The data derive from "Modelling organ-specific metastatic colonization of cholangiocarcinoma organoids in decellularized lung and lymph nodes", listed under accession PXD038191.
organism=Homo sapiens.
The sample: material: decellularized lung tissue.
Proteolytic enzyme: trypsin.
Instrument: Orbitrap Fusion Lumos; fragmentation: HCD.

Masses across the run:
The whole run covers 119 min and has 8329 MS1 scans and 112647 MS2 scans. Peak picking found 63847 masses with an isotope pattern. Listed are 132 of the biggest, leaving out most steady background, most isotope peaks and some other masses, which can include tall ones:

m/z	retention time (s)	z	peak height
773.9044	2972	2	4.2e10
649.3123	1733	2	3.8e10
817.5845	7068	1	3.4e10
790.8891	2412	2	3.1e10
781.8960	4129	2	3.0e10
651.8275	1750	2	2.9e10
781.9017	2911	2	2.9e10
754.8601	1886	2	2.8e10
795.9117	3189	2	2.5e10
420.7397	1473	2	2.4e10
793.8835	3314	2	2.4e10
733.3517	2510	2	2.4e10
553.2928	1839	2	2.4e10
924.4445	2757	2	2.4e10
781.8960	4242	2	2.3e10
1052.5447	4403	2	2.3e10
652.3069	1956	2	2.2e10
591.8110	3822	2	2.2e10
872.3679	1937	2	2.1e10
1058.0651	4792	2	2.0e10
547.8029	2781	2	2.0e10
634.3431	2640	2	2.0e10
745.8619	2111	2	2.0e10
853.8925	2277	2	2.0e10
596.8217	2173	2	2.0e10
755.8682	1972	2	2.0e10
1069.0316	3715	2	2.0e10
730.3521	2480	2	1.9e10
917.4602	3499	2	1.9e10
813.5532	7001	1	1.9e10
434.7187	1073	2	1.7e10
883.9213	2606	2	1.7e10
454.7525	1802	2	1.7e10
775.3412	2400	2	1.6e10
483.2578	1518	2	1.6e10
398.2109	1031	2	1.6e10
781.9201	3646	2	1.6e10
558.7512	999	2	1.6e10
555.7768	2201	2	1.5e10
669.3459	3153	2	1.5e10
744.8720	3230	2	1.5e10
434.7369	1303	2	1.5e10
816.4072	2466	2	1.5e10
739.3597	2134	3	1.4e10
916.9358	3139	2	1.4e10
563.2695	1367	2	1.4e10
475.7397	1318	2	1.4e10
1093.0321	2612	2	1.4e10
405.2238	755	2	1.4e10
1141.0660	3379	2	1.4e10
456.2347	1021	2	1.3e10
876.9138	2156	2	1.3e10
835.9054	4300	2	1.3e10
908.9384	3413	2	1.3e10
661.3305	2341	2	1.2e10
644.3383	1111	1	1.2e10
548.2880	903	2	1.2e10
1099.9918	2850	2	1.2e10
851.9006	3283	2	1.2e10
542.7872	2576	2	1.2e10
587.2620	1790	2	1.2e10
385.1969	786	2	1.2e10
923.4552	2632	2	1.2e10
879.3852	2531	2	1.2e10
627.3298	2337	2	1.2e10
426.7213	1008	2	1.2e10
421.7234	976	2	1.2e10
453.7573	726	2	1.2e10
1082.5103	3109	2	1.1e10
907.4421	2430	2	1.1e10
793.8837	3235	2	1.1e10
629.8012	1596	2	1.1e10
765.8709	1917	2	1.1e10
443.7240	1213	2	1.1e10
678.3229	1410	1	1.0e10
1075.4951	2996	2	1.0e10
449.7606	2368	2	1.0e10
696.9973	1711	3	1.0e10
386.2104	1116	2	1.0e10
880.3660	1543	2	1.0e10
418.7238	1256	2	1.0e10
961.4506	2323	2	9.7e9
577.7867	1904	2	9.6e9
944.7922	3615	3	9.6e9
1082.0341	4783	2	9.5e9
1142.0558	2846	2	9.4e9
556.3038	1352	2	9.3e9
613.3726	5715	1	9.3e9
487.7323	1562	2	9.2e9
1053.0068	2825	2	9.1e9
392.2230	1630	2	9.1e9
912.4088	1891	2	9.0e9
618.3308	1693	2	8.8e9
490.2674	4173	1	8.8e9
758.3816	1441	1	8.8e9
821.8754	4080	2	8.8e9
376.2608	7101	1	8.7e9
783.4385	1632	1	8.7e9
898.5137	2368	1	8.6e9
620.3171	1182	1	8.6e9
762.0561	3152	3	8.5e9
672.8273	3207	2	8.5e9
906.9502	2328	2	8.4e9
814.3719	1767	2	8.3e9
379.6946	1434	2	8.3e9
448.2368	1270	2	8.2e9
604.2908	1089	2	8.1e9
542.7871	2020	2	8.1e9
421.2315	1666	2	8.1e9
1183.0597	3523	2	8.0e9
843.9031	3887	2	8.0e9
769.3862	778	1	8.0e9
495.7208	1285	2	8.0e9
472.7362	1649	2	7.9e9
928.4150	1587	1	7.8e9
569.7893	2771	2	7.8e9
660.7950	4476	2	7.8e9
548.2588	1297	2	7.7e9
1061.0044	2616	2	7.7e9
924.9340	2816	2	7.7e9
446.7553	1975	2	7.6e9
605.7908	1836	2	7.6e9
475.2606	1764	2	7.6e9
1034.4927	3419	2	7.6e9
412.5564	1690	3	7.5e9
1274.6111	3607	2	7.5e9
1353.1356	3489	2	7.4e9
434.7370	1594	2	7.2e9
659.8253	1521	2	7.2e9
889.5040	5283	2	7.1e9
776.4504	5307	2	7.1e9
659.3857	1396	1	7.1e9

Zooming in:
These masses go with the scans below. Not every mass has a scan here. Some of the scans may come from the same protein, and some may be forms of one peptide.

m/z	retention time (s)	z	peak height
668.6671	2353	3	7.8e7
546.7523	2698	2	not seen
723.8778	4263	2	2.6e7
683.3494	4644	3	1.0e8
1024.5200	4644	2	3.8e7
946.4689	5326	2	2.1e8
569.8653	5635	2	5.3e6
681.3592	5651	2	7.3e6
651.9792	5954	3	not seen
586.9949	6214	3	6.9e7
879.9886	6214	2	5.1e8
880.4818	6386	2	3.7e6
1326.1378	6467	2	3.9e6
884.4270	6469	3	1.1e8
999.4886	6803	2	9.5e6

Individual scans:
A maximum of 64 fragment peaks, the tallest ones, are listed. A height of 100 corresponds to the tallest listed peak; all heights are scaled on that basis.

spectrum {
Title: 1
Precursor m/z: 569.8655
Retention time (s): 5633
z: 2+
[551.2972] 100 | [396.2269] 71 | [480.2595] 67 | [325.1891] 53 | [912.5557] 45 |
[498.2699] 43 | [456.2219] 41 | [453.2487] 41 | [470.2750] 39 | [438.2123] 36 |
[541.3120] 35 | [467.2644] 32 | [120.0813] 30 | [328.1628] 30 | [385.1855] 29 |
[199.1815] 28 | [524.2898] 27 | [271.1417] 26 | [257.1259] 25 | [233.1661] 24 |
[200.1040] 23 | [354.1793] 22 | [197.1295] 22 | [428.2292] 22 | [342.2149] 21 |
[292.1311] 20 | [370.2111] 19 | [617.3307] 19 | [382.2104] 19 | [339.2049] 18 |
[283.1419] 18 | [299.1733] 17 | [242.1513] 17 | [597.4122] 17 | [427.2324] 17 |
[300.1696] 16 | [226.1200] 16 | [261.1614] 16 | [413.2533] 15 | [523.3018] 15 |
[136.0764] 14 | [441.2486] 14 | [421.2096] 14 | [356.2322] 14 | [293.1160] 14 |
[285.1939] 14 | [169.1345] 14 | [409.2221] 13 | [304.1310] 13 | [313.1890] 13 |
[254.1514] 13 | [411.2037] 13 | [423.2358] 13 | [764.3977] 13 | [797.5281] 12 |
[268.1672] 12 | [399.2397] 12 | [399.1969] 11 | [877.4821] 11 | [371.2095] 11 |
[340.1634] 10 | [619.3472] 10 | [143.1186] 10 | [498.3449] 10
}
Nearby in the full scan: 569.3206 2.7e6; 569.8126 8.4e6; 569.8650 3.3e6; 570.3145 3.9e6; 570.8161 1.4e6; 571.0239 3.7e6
Leading candidate: LIDSLVLLPR [65%] or something else [35%]
Protein: Laminin subunit beta-2 (LAMB2, P55268), if the peptide is right
Interpreted peaks: 912.5557 -> y8, 199.1815 -> a2, 597.4122 -> y5, 797.5281 -> y7, 498.3449 -> y4

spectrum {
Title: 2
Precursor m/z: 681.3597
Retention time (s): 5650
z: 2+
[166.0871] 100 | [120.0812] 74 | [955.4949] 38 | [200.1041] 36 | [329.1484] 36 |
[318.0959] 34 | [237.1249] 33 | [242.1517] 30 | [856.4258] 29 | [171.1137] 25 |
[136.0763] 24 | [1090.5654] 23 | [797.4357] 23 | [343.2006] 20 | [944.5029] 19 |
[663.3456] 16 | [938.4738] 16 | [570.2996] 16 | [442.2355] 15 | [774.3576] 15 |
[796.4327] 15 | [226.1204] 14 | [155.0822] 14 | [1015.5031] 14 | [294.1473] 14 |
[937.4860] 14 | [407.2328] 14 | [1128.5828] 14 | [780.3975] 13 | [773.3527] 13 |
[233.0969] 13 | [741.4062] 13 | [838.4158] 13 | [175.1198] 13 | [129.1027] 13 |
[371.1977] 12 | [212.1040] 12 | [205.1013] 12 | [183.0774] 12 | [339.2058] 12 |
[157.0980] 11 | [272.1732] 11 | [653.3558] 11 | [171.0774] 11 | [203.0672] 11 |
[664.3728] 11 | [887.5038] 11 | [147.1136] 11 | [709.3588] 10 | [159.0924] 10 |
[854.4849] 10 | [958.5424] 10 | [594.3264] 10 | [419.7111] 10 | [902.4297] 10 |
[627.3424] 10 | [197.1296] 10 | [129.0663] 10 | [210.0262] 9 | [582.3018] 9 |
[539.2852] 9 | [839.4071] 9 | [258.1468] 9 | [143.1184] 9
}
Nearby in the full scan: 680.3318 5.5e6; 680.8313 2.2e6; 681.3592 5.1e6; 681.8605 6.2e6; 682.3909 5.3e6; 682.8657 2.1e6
Leading candidate: AQELQQTGVLGAF [99%]
Protein: Laminin subunit beta-2 (LAMB2, P55268)
Interpreted peaks: 166.0871 -> y1, 120.0812 -> F immonium, 955.4949 -> b9, 200.1041 -> b2, 329.1484 -> b3, 237.1249 -> y2, 242.1517 -> internal LQ, 856.4258 -> b8, 171.1137 -> internal LG, 938.4738 -> b9-NH3, 570.2996 -> b5, 442.2355 -> b4, 294.1473 -> y3, 937.4860 -> b9-H2O, 407.2328 -> y4, 838.4158 -> b8-H2O, 129.1027 -> internal GV-CO, 371.1977 -> internal QEL, 183.0774 -> b2-NH3, 157.0980 -> internal GV, 664.3728 -> y7, 129.0663 -> internal GA, 839.4071 -> b8-NH3, 258.1468 -> internal TGV, 143.1184 -> internal LG-CO

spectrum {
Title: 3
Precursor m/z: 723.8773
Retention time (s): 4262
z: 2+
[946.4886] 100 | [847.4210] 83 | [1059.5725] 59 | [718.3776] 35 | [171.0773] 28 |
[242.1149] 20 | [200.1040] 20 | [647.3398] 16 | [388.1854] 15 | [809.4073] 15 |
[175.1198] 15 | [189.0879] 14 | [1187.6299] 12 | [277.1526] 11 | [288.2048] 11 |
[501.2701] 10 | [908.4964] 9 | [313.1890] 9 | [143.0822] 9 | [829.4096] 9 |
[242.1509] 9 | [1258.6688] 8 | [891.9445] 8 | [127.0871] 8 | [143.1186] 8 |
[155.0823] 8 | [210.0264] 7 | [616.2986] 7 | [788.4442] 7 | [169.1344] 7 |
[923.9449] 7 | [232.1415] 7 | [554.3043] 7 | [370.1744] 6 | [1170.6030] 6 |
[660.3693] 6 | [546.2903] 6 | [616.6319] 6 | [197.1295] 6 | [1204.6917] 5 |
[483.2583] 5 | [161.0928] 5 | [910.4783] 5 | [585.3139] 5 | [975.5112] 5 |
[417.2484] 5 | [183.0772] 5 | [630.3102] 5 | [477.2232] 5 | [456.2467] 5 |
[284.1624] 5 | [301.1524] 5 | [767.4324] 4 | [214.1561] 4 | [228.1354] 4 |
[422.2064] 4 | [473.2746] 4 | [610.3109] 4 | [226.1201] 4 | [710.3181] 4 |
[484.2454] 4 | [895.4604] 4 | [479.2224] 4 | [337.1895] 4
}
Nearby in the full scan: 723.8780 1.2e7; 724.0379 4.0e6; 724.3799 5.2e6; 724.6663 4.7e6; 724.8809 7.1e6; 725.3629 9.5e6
Leading candidate: STAQLVEATEELR [99%]
Protein: Laminin subunit beta-2 (LAMB2, P55268)
Interpreted peaks: 946.4886 -> y8, 847.4210 -> y7, 1059.5725 -> y9, 718.3776 -> y6, 171.0773 -> b2-H2O, 242.1149 -> b3-H2O, 200.1040 -> internal AQ, 647.3398 -> y5, 388.1854 -> b4, 175.1198 -> y1, 189.0879 -> b2, 1187.6299 -> y10, 288.2048 -> y2, 501.2701 -> b5, 313.1890 -> internal AQL, 829.4096 -> y7-H2O, 242.1509 -> internal QL, 1258.6688 -> y11, 370.1744 -> b4-H2O, 1170.6030 -> y10-NH3, 546.2903 -> y4, 483.2583 -> b5-H2O, 161.0928 -> a2, 585.3139 -> y10-H2O(2+), 417.2484 -> y3, 630.3102 -> y5-NH3, 301.1524 -> internal TAQ, 214.1561 -> internal QL-CO, 473.2746 -> a5, 484.2454 -> b5-NH3

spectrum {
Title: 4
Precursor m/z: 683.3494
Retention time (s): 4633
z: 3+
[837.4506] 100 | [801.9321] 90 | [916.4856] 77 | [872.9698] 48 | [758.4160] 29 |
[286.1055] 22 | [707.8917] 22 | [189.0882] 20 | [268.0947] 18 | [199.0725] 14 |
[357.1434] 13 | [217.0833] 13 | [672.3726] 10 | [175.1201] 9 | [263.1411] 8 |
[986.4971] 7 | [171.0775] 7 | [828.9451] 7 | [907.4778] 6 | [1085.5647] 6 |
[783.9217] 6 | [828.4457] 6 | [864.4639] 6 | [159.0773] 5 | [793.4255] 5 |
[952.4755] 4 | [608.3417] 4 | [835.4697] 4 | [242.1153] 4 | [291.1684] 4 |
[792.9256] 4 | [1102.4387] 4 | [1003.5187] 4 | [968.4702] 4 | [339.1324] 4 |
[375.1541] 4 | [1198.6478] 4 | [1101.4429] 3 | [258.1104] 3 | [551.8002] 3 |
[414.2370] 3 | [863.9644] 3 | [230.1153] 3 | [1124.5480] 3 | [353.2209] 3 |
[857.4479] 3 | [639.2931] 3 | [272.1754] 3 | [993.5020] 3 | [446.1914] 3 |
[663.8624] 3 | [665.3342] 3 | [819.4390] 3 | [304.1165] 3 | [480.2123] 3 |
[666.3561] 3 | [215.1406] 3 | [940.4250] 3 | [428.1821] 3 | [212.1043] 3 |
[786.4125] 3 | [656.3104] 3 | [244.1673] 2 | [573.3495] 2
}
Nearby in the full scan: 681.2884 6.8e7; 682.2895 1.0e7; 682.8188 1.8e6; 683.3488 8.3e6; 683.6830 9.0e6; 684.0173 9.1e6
Leading candidate: N[Deamidated]TSAASTAQLVEATEELRR [98%]
Protein: Laminin subunit beta-2 (LAMB2, P55268)
Interpreted peaks: 837.4506 -> y15(2+), 801.9321 -> y14(2+), 916.4856 -> y17(2+), 872.9698 -> y16(2+), 758.4160 -> y13(2+), 286.1055 -> b3-H2O, 707.8917 -> y12(2+), 189.0882 -> a2, 199.0725 -> b2-H2O, 357.1434 -> b4-H2O, 217.0833 -> b2, 672.3726 -> y11(2+), 175.1201 -> y1, 986.4971 -> y8-NH3, 828.9451 -> y15-NH3(2+), 907.4778 -> y17-H2O(2+), 1085.5647 -> y9-NH3, 828.4457 -> y15-H2O(2+), 864.4639 -> y16-NH3(2+), 159.0773 -> internal SA, 793.4255 -> y14-NH3(2+), 608.3417 -> y10(2+), 792.9256 -> y14-H2O(2+), 1003.5187 -> y8, 375.1541 -> b4, 1198.6478 -> y10-NH3, 551.8002 -> y9(2+), 414.2370 -> internal TAQL, 863.9644 -> y16-H2O(2+), 230.1153 -> internal SAA, 857.4479 -> y7-NH3, 446.1914 -> b5, 663.8624 -> y11-NH3(2+), 304.1165 -> b3, 428.1821 -> b5-H2O, 212.1043 -> internal SAA-H2O, 786.4125 -> y6-NH3, 573.3495 -> y4

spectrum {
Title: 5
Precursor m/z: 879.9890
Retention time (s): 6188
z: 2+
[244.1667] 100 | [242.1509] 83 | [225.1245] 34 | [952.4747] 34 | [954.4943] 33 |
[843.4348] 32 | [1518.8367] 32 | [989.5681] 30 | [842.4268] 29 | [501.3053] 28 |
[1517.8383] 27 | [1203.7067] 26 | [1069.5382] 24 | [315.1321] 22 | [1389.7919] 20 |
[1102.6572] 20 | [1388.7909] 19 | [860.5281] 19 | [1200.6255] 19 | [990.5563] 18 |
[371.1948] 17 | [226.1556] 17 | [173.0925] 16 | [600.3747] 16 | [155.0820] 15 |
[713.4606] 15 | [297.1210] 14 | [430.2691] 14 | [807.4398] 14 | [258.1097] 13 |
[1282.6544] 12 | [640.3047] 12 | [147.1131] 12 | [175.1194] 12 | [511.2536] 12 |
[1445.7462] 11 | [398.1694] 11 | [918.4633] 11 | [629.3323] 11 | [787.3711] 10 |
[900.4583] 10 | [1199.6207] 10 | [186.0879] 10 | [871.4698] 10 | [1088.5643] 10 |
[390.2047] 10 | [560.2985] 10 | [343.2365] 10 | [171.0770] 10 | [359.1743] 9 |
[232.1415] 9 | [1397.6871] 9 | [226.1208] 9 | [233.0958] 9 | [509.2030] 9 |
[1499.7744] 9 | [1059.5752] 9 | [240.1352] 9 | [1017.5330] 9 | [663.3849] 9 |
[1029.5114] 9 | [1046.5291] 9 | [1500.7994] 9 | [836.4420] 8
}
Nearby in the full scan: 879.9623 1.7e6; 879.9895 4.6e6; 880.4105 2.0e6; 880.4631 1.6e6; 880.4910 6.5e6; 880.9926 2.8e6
Leading candidate: LQEGQTLEFLVASVPK [99%]
Protein: Laminin subunit beta-2 (LAMB2, P55268)
Interpreted peaks: 244.1667 -> y2, 242.1509 -> b2, 225.1245 -> b2-NH3, 1518.8367 -> y14 iso1, 989.5681 -> y9, 501.3053 -> y5, 1517.8383 -> y14, 1203.7067 -> y11, 315.1321 -> internal QEG, 1389.7919 -> y13 iso1, 1102.6572 -> y10, 1388.7909 -> y13, 860.5281 -> y8, 371.1948 -> b3, 226.1556 -> y2-H2O, 600.3747 -> y6, 713.4606 -> y7, 297.1210 -> internal QEG-H2O, 430.2691 -> y4, 258.1097 -> internal QE, 147.1131 -> y1, 186.0879 -> internal GQ, 871.4698 -> precursor-NH3(2+), 390.2047 -> internal LEF, 343.2365 -> y3, 1046.5291 -> b9, 1500.7994 -> y14-NH3

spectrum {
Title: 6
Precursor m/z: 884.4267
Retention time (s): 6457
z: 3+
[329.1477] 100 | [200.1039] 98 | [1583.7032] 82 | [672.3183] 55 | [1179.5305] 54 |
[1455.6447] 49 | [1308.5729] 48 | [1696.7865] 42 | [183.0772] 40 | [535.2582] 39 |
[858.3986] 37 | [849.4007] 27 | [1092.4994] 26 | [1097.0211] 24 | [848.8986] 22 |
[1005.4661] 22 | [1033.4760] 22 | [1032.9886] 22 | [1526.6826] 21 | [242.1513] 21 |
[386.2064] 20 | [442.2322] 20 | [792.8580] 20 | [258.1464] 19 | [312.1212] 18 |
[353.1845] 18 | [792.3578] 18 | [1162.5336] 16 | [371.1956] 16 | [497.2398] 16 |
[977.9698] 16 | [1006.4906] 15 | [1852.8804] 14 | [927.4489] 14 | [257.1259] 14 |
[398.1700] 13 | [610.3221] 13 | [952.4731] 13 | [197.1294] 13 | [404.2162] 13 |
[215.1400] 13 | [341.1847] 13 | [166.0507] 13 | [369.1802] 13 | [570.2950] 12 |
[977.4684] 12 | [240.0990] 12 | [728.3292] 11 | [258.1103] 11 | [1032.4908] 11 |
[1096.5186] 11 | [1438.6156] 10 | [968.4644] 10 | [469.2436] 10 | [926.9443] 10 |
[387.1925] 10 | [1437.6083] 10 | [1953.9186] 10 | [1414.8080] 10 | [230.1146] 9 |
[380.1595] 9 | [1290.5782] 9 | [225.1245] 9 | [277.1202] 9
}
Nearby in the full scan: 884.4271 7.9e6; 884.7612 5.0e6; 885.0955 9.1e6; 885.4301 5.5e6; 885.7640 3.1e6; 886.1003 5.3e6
Against scan 2, the neutral mass is about 1289.55 Da heavier. Recurring here: that scan's b2, b3, b4 and b5. Shifted by that mass: that scan's y1 to 1455.6447 (y11 here), y2 to 1526.6826 (y12 here), y3 to 1583.7032 (y13 here), y4 to 1696.7865 (y14 here), y7 to 1953.9186 (y17 here).
Leading candidate: AQELQQTGVLGAFESSFWHMQEK [99%]
Protein: Laminin subunit beta-2 (LAMB2, P55268)
Interpreted peaks: 329.1477 -> b3, 200.1039 -> b2, 1583.7032 -> y13, 672.3183 -> y5, 1179.5305 -> y9, 1455.6447 -> y11, 1308.5729 -> y10, 1696.7865 -> y14, 183.0772 -> b2-NH3, 535.2582 -> y4, 858.3986 -> y6, 849.4007 -> y14(2+) iso1, 1092.4994 -> y8, 1097.0211 -> y19-NH3(2+), 848.8986 -> y14(2+), 1005.4661 -> y7, 1032.9886 -> y18-NH3(2+), 1526.6826 -> y12, 242.1513 -> internal LQ, 386.2064 -> y3-H2O, 442.2322 -> b4, 792.8580 -> y13(2+) iso1, 258.1464 -> y2-H2O, 312.1212 -> b3-NH3, 353.1845 -> internal QEL-H2O, 792.3578 -> y13(2+), 371.1956 -> internal QEL, 977.9698 -> y17(2+) iso1, 1852.8804 -> y16, 927.4489 -> y16(2+) iso1, 257.1259 -> internal QQ, 404.2162 -> y3, 570.2950 -> b5, 977.4684 -> y17(2+), 240.0990 -> internal QE-H2O, 728.3292 -> y11(2+), 258.1103 -> internal QE, 1032.4908 -> y18-H2O(2+), 1096.5186 -> y19-H2O(2+), 1438.6156 -> y11-NH3, 968.4644 -> y17-H2O(2+), 926.9443 -> y16(2+), 387.1925 -> y3-NH3, 1953.9186 -> y17, 230.1146 -> internal QT, 277.1202 -> internal FE

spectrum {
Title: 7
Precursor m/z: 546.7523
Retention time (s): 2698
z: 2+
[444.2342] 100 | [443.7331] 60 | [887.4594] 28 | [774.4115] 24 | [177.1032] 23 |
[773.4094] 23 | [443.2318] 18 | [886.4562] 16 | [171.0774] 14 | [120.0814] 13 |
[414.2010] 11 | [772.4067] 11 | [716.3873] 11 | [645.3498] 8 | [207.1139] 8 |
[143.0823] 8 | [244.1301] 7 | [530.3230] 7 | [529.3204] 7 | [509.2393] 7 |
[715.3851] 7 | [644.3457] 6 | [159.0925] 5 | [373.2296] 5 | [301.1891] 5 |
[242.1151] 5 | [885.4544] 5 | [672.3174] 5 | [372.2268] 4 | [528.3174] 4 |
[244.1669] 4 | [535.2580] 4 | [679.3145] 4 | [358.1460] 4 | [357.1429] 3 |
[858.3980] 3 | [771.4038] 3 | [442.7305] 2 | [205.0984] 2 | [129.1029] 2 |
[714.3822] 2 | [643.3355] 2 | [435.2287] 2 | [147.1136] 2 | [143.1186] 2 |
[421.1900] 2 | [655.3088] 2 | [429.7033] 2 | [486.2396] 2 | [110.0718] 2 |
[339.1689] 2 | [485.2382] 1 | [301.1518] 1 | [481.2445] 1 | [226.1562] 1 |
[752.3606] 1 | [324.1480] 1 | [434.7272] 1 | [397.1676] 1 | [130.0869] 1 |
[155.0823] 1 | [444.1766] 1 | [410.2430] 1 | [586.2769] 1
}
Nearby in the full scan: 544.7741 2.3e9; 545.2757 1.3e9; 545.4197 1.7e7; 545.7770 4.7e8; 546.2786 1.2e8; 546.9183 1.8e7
Against scan 6, this peptide measures about 1558.77 Da lighter. The peaks in common include that scan's y4, y5 and y6.
Leading candidate: SFWHMQEK [55%] or something else [45%]
Protein: Laminin subunit beta-2 (LAMB2, P55268), if the peptide is right
Interpreted peaks: 120.0814 -> F immonium, 207.1139 -> a2, 159.0925 -> W immonium, 672.3174 -> y5, 535.2580 -> y4, 858.3980 -> y6, 129.1029 -> y1-H2O, 147.1136 -> y1, 421.1900 -> b3, 429.7033 -> y6(2+), 110.0718 -> H immonium, 130.0869 -> y1-NH3

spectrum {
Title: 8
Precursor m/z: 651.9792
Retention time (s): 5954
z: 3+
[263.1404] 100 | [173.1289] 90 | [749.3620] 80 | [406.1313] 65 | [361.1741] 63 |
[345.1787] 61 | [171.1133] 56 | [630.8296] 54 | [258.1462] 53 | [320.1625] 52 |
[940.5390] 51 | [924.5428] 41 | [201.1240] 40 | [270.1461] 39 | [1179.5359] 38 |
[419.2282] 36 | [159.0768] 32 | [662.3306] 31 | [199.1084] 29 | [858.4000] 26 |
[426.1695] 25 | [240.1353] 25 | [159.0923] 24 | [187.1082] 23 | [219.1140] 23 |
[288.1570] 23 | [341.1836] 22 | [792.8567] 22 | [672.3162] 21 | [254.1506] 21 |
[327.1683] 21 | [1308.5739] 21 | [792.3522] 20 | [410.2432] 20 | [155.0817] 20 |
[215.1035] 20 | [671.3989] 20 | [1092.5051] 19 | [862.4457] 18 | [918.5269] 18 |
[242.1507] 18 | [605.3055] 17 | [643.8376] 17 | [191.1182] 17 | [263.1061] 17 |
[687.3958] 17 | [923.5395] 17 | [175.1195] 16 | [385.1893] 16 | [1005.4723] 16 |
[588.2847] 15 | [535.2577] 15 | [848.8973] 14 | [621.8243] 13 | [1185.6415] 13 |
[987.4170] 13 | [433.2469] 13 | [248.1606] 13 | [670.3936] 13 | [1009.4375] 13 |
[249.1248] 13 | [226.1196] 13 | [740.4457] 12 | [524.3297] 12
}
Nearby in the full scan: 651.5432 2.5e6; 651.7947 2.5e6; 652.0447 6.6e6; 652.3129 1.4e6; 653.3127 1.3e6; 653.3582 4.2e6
Relative to scan 6, this peptide measures about 697.34 Da lighter. Shared peaks include scan 6's y5, y6, y7, y8, y9, y10, y13(2+) and y14(2+).
Leading candidate: TGVLGAFESSFWHMQEK [99%]
Protein: Laminin subunit beta-2 (LAMB2, P55268)
Interpreted peaks: 258.1462 -> b3, 1179.5359 -> y9, 159.0768 -> b2, 858.4000 -> y6, 240.1353 -> b3-H2O, 159.0923 -> W immonium, 792.8567 -> y13(2+) iso1, 672.3162 -> y5, 1308.5739 -> y10, 792.3522 -> y13(2+), 410.2432 -> b5-H2O, 1092.5051 -> y8, 862.4457 -> b9, 1005.4723 -> y7, 535.2577 -> y4, 848.8973 -> y14(2+)

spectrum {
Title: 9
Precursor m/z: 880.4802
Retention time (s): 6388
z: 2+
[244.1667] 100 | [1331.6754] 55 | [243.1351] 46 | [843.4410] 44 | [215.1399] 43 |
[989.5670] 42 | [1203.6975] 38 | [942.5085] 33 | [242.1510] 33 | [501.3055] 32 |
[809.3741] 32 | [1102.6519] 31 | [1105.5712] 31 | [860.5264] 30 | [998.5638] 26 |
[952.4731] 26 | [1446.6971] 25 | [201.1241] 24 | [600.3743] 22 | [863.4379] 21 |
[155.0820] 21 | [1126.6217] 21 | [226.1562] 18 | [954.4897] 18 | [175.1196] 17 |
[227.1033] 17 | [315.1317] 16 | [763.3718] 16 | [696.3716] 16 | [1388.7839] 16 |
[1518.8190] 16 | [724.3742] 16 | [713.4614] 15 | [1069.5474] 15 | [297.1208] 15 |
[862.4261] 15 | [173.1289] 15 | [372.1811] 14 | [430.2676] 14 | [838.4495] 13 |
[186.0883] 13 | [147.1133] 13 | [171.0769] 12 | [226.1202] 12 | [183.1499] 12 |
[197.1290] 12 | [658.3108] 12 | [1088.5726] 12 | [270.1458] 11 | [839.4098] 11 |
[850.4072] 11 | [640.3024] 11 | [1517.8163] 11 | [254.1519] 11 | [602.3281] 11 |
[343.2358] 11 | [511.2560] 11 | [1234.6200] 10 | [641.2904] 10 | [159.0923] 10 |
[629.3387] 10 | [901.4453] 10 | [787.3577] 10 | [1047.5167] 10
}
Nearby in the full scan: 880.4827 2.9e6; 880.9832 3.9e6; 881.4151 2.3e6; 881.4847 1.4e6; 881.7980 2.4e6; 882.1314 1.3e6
Compared with scan 5, this peptide measures about 0.98 Da heavier. Recurring here: that scan's y6, y7, y8, y9, y10, y11, y13 and y14. Moved by the same mass: scan 5's b2 to 243.1351, b3 to 372.1811, b9 to 1047.5167.
Leading candidate: LQ[Deamidated]EGQTLEFLVASVPK [98%]
Protein: Laminin subunit beta-2 (LAMB2, P55268)
Interpreted peaks: 244.1667 -> y2, 243.1351 -> b2, 215.1399 -> a2, 989.5670 -> y9, 1203.6975 -> y11, 501.3055 -> y5, 1102.6519 -> y10, 860.5264 -> y8, 600.3743 -> y6, 226.1562 -> y2-H2O, 315.1317 -> internal EGQ, 1388.7839 -> y13, 1518.8190 -> y14 iso1, 713.4614 -> y7, 297.1208 -> internal EGQ-H2O, 372.1811 -> b3, 430.2676 -> y4, 147.1133 -> y1, 658.3108 -> b6, 640.3024 -> b6-H2O, 1517.8163 -> y14, 343.2358 -> y3, 1047.5167 -> b9

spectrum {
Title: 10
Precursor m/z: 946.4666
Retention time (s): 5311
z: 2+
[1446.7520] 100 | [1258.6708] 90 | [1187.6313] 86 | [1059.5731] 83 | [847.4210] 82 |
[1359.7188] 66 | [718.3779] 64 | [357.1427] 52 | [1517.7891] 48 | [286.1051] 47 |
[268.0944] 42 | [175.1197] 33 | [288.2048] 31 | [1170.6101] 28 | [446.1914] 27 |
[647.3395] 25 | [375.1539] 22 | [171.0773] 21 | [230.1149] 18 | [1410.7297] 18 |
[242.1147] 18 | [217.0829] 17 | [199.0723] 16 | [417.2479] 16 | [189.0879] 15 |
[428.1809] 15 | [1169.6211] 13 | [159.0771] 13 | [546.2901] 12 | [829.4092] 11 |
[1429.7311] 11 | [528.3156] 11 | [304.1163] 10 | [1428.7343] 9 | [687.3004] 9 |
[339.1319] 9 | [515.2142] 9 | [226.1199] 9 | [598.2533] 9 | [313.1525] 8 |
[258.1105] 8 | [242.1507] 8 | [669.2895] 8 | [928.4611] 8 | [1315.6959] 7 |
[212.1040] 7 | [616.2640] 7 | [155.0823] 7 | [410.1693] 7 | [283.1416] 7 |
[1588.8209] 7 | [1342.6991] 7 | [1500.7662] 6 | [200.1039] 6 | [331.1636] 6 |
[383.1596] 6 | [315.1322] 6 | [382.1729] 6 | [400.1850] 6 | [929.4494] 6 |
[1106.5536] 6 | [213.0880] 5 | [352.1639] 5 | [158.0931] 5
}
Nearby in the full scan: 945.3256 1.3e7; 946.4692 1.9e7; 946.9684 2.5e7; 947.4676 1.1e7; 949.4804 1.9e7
Relative to scan 4, the neutral mass is about 156.11 Da lighter. Shared peaks include that scan's b2, b3, b4, b5 and y1. Shifted by that mass: that scan's y4 to 417.2479 (y3 here), y8 to 847.4210 (y7 here).
Leading candidate: N[Deamidated]TSAASTAQLVEATEELR [98%]
Protein: Laminin subunit beta-2 (LAMB2, P55268)
Interpreted peaks: 1446.7520 -> y13, 1258.6708 -> y11, 1187.6313 -> y10, 1059.5731 -> y9, 847.4210 -> y7, 1359.7188 -> y12, 718.3779 -> y6, 357.1427 -> b4-H2O, 1517.7891 -> y14, 286.1051 -> b3-H2O, 175.1197 -> y1, 288.2048 -> y2, 1170.6101 -> y10-NH3, 446.1914 -> b5, 647.3395 -> y5, 375.1539 -> b4, 230.1149 -> internal SAA, 217.0829 -> b2, 199.0723 -> b2-H2O, 417.2479 -> y3, 189.0879 -> a2, 428.1809 -> b5-H2O, 1169.6211 -> y10-H2O, 159.0771 -> internal SA, 546.2901 -> y4, 829.4092 -> y7-H2O, 1429.7311 -> y13-NH3, 304.1163 -> b3, 1428.7343 -> y13-H2O, 687.3004 -> b8-H2O, 515.2142 -> b6-H2O, 242.1507 -> internal QL, 212.1040 -> internal SAA-H2O, 616.2640 -> b7-H2O, 1588.8209 -> y15, 1342.6991 -> y12-NH3, 1500.7662 -> y14-NH3, 200.1039 -> internal AQ, 331.1636 -> internal TSAA, 158.0931 -> y1-NH3

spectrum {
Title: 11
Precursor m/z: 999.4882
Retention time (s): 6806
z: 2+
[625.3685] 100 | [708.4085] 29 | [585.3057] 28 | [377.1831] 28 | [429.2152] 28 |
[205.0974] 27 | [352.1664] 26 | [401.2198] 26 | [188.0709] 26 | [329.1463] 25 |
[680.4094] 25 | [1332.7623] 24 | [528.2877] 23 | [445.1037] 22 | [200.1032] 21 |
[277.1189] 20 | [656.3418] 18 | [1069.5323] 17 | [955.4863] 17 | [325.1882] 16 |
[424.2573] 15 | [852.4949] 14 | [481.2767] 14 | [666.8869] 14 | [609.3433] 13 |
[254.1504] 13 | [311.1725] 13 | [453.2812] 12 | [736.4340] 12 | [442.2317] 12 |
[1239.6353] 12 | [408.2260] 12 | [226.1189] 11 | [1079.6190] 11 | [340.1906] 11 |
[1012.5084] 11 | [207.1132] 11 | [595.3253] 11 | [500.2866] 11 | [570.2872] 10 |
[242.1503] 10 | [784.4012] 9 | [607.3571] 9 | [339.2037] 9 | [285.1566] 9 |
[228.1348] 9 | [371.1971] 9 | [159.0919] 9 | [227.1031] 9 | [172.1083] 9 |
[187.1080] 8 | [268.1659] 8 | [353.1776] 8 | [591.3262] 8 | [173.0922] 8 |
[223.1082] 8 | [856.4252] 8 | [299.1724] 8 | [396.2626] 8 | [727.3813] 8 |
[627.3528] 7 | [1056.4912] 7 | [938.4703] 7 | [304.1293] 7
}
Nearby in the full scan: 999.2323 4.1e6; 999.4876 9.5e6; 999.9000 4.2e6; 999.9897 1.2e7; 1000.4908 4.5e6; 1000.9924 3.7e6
Compared with scan 2, the neutral mass is about 636.26 Da heavier. Recurring here: scan 2's b2, b3, b4, b5, b8 and b9.
Leading candidate: AQELQQTGVLGAFESSFW [90%]
Protein: Laminin subunit beta-2 (LAMB2, P55268)
Interpreted peaks: 205.0974 -> y1, 352.1664 -> y2, 329.1463 -> b3, 200.1032 -> b2, 955.4863 -> b9, 442.2317 -> b4, 570.2872 -> b5, 159.0919 -> W immonium, 172.1083 -> a2, 856.4252 -> b8

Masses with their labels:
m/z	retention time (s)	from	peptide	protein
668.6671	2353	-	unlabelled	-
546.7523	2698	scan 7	SFWHMQEK (uncertain)	LAMB2, if the peptide is right
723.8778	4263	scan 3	STAQLVEATEELR	LAMB2
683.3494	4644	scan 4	N[Deamidated]TSAASTAQLVEATEELRR	LAMB2
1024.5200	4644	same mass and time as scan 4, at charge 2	N[Deamidated]TSAASTAQLVEATEELRR	LAMB2
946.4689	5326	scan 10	N[Deamidated]TSAASTAQLVEATEELR	LAMB2
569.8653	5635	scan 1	LIDSLVLLPR (uncertain)	LAMB2, if the peptide is right
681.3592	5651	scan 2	AQELQQTGVLGAF	LAMB2
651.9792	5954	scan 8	TGVLGAFESSFWHMQEK	LAMB2
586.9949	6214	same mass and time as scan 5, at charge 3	LQEGQTLEFLVASVPK	LAMB2
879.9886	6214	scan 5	LQEGQTLEFLVASVPK	LAMB2
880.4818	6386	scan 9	LQ[Deamidated]EGQTLEFLVASVPK	LAMB2
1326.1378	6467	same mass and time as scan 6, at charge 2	AQELQQTGVLGAFESSFWHMQEK	LAMB2
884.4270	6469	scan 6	AQELQQTGVLGAFESSFWHMQEK	LAMB2
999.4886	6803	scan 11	AQELQQTGVLGAFESSFW	LAMB2

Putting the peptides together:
- Scans 2, 3, 4, 5, 6, 8, 9, 10 and 11: 8 peptides of Laminin subunit beta-2 (LAMB2, P55268). These scans cover residues 602-617, 1215-1237 and 1249-1267 of its 1798 residues. Scans 1 and 7 may belong here too.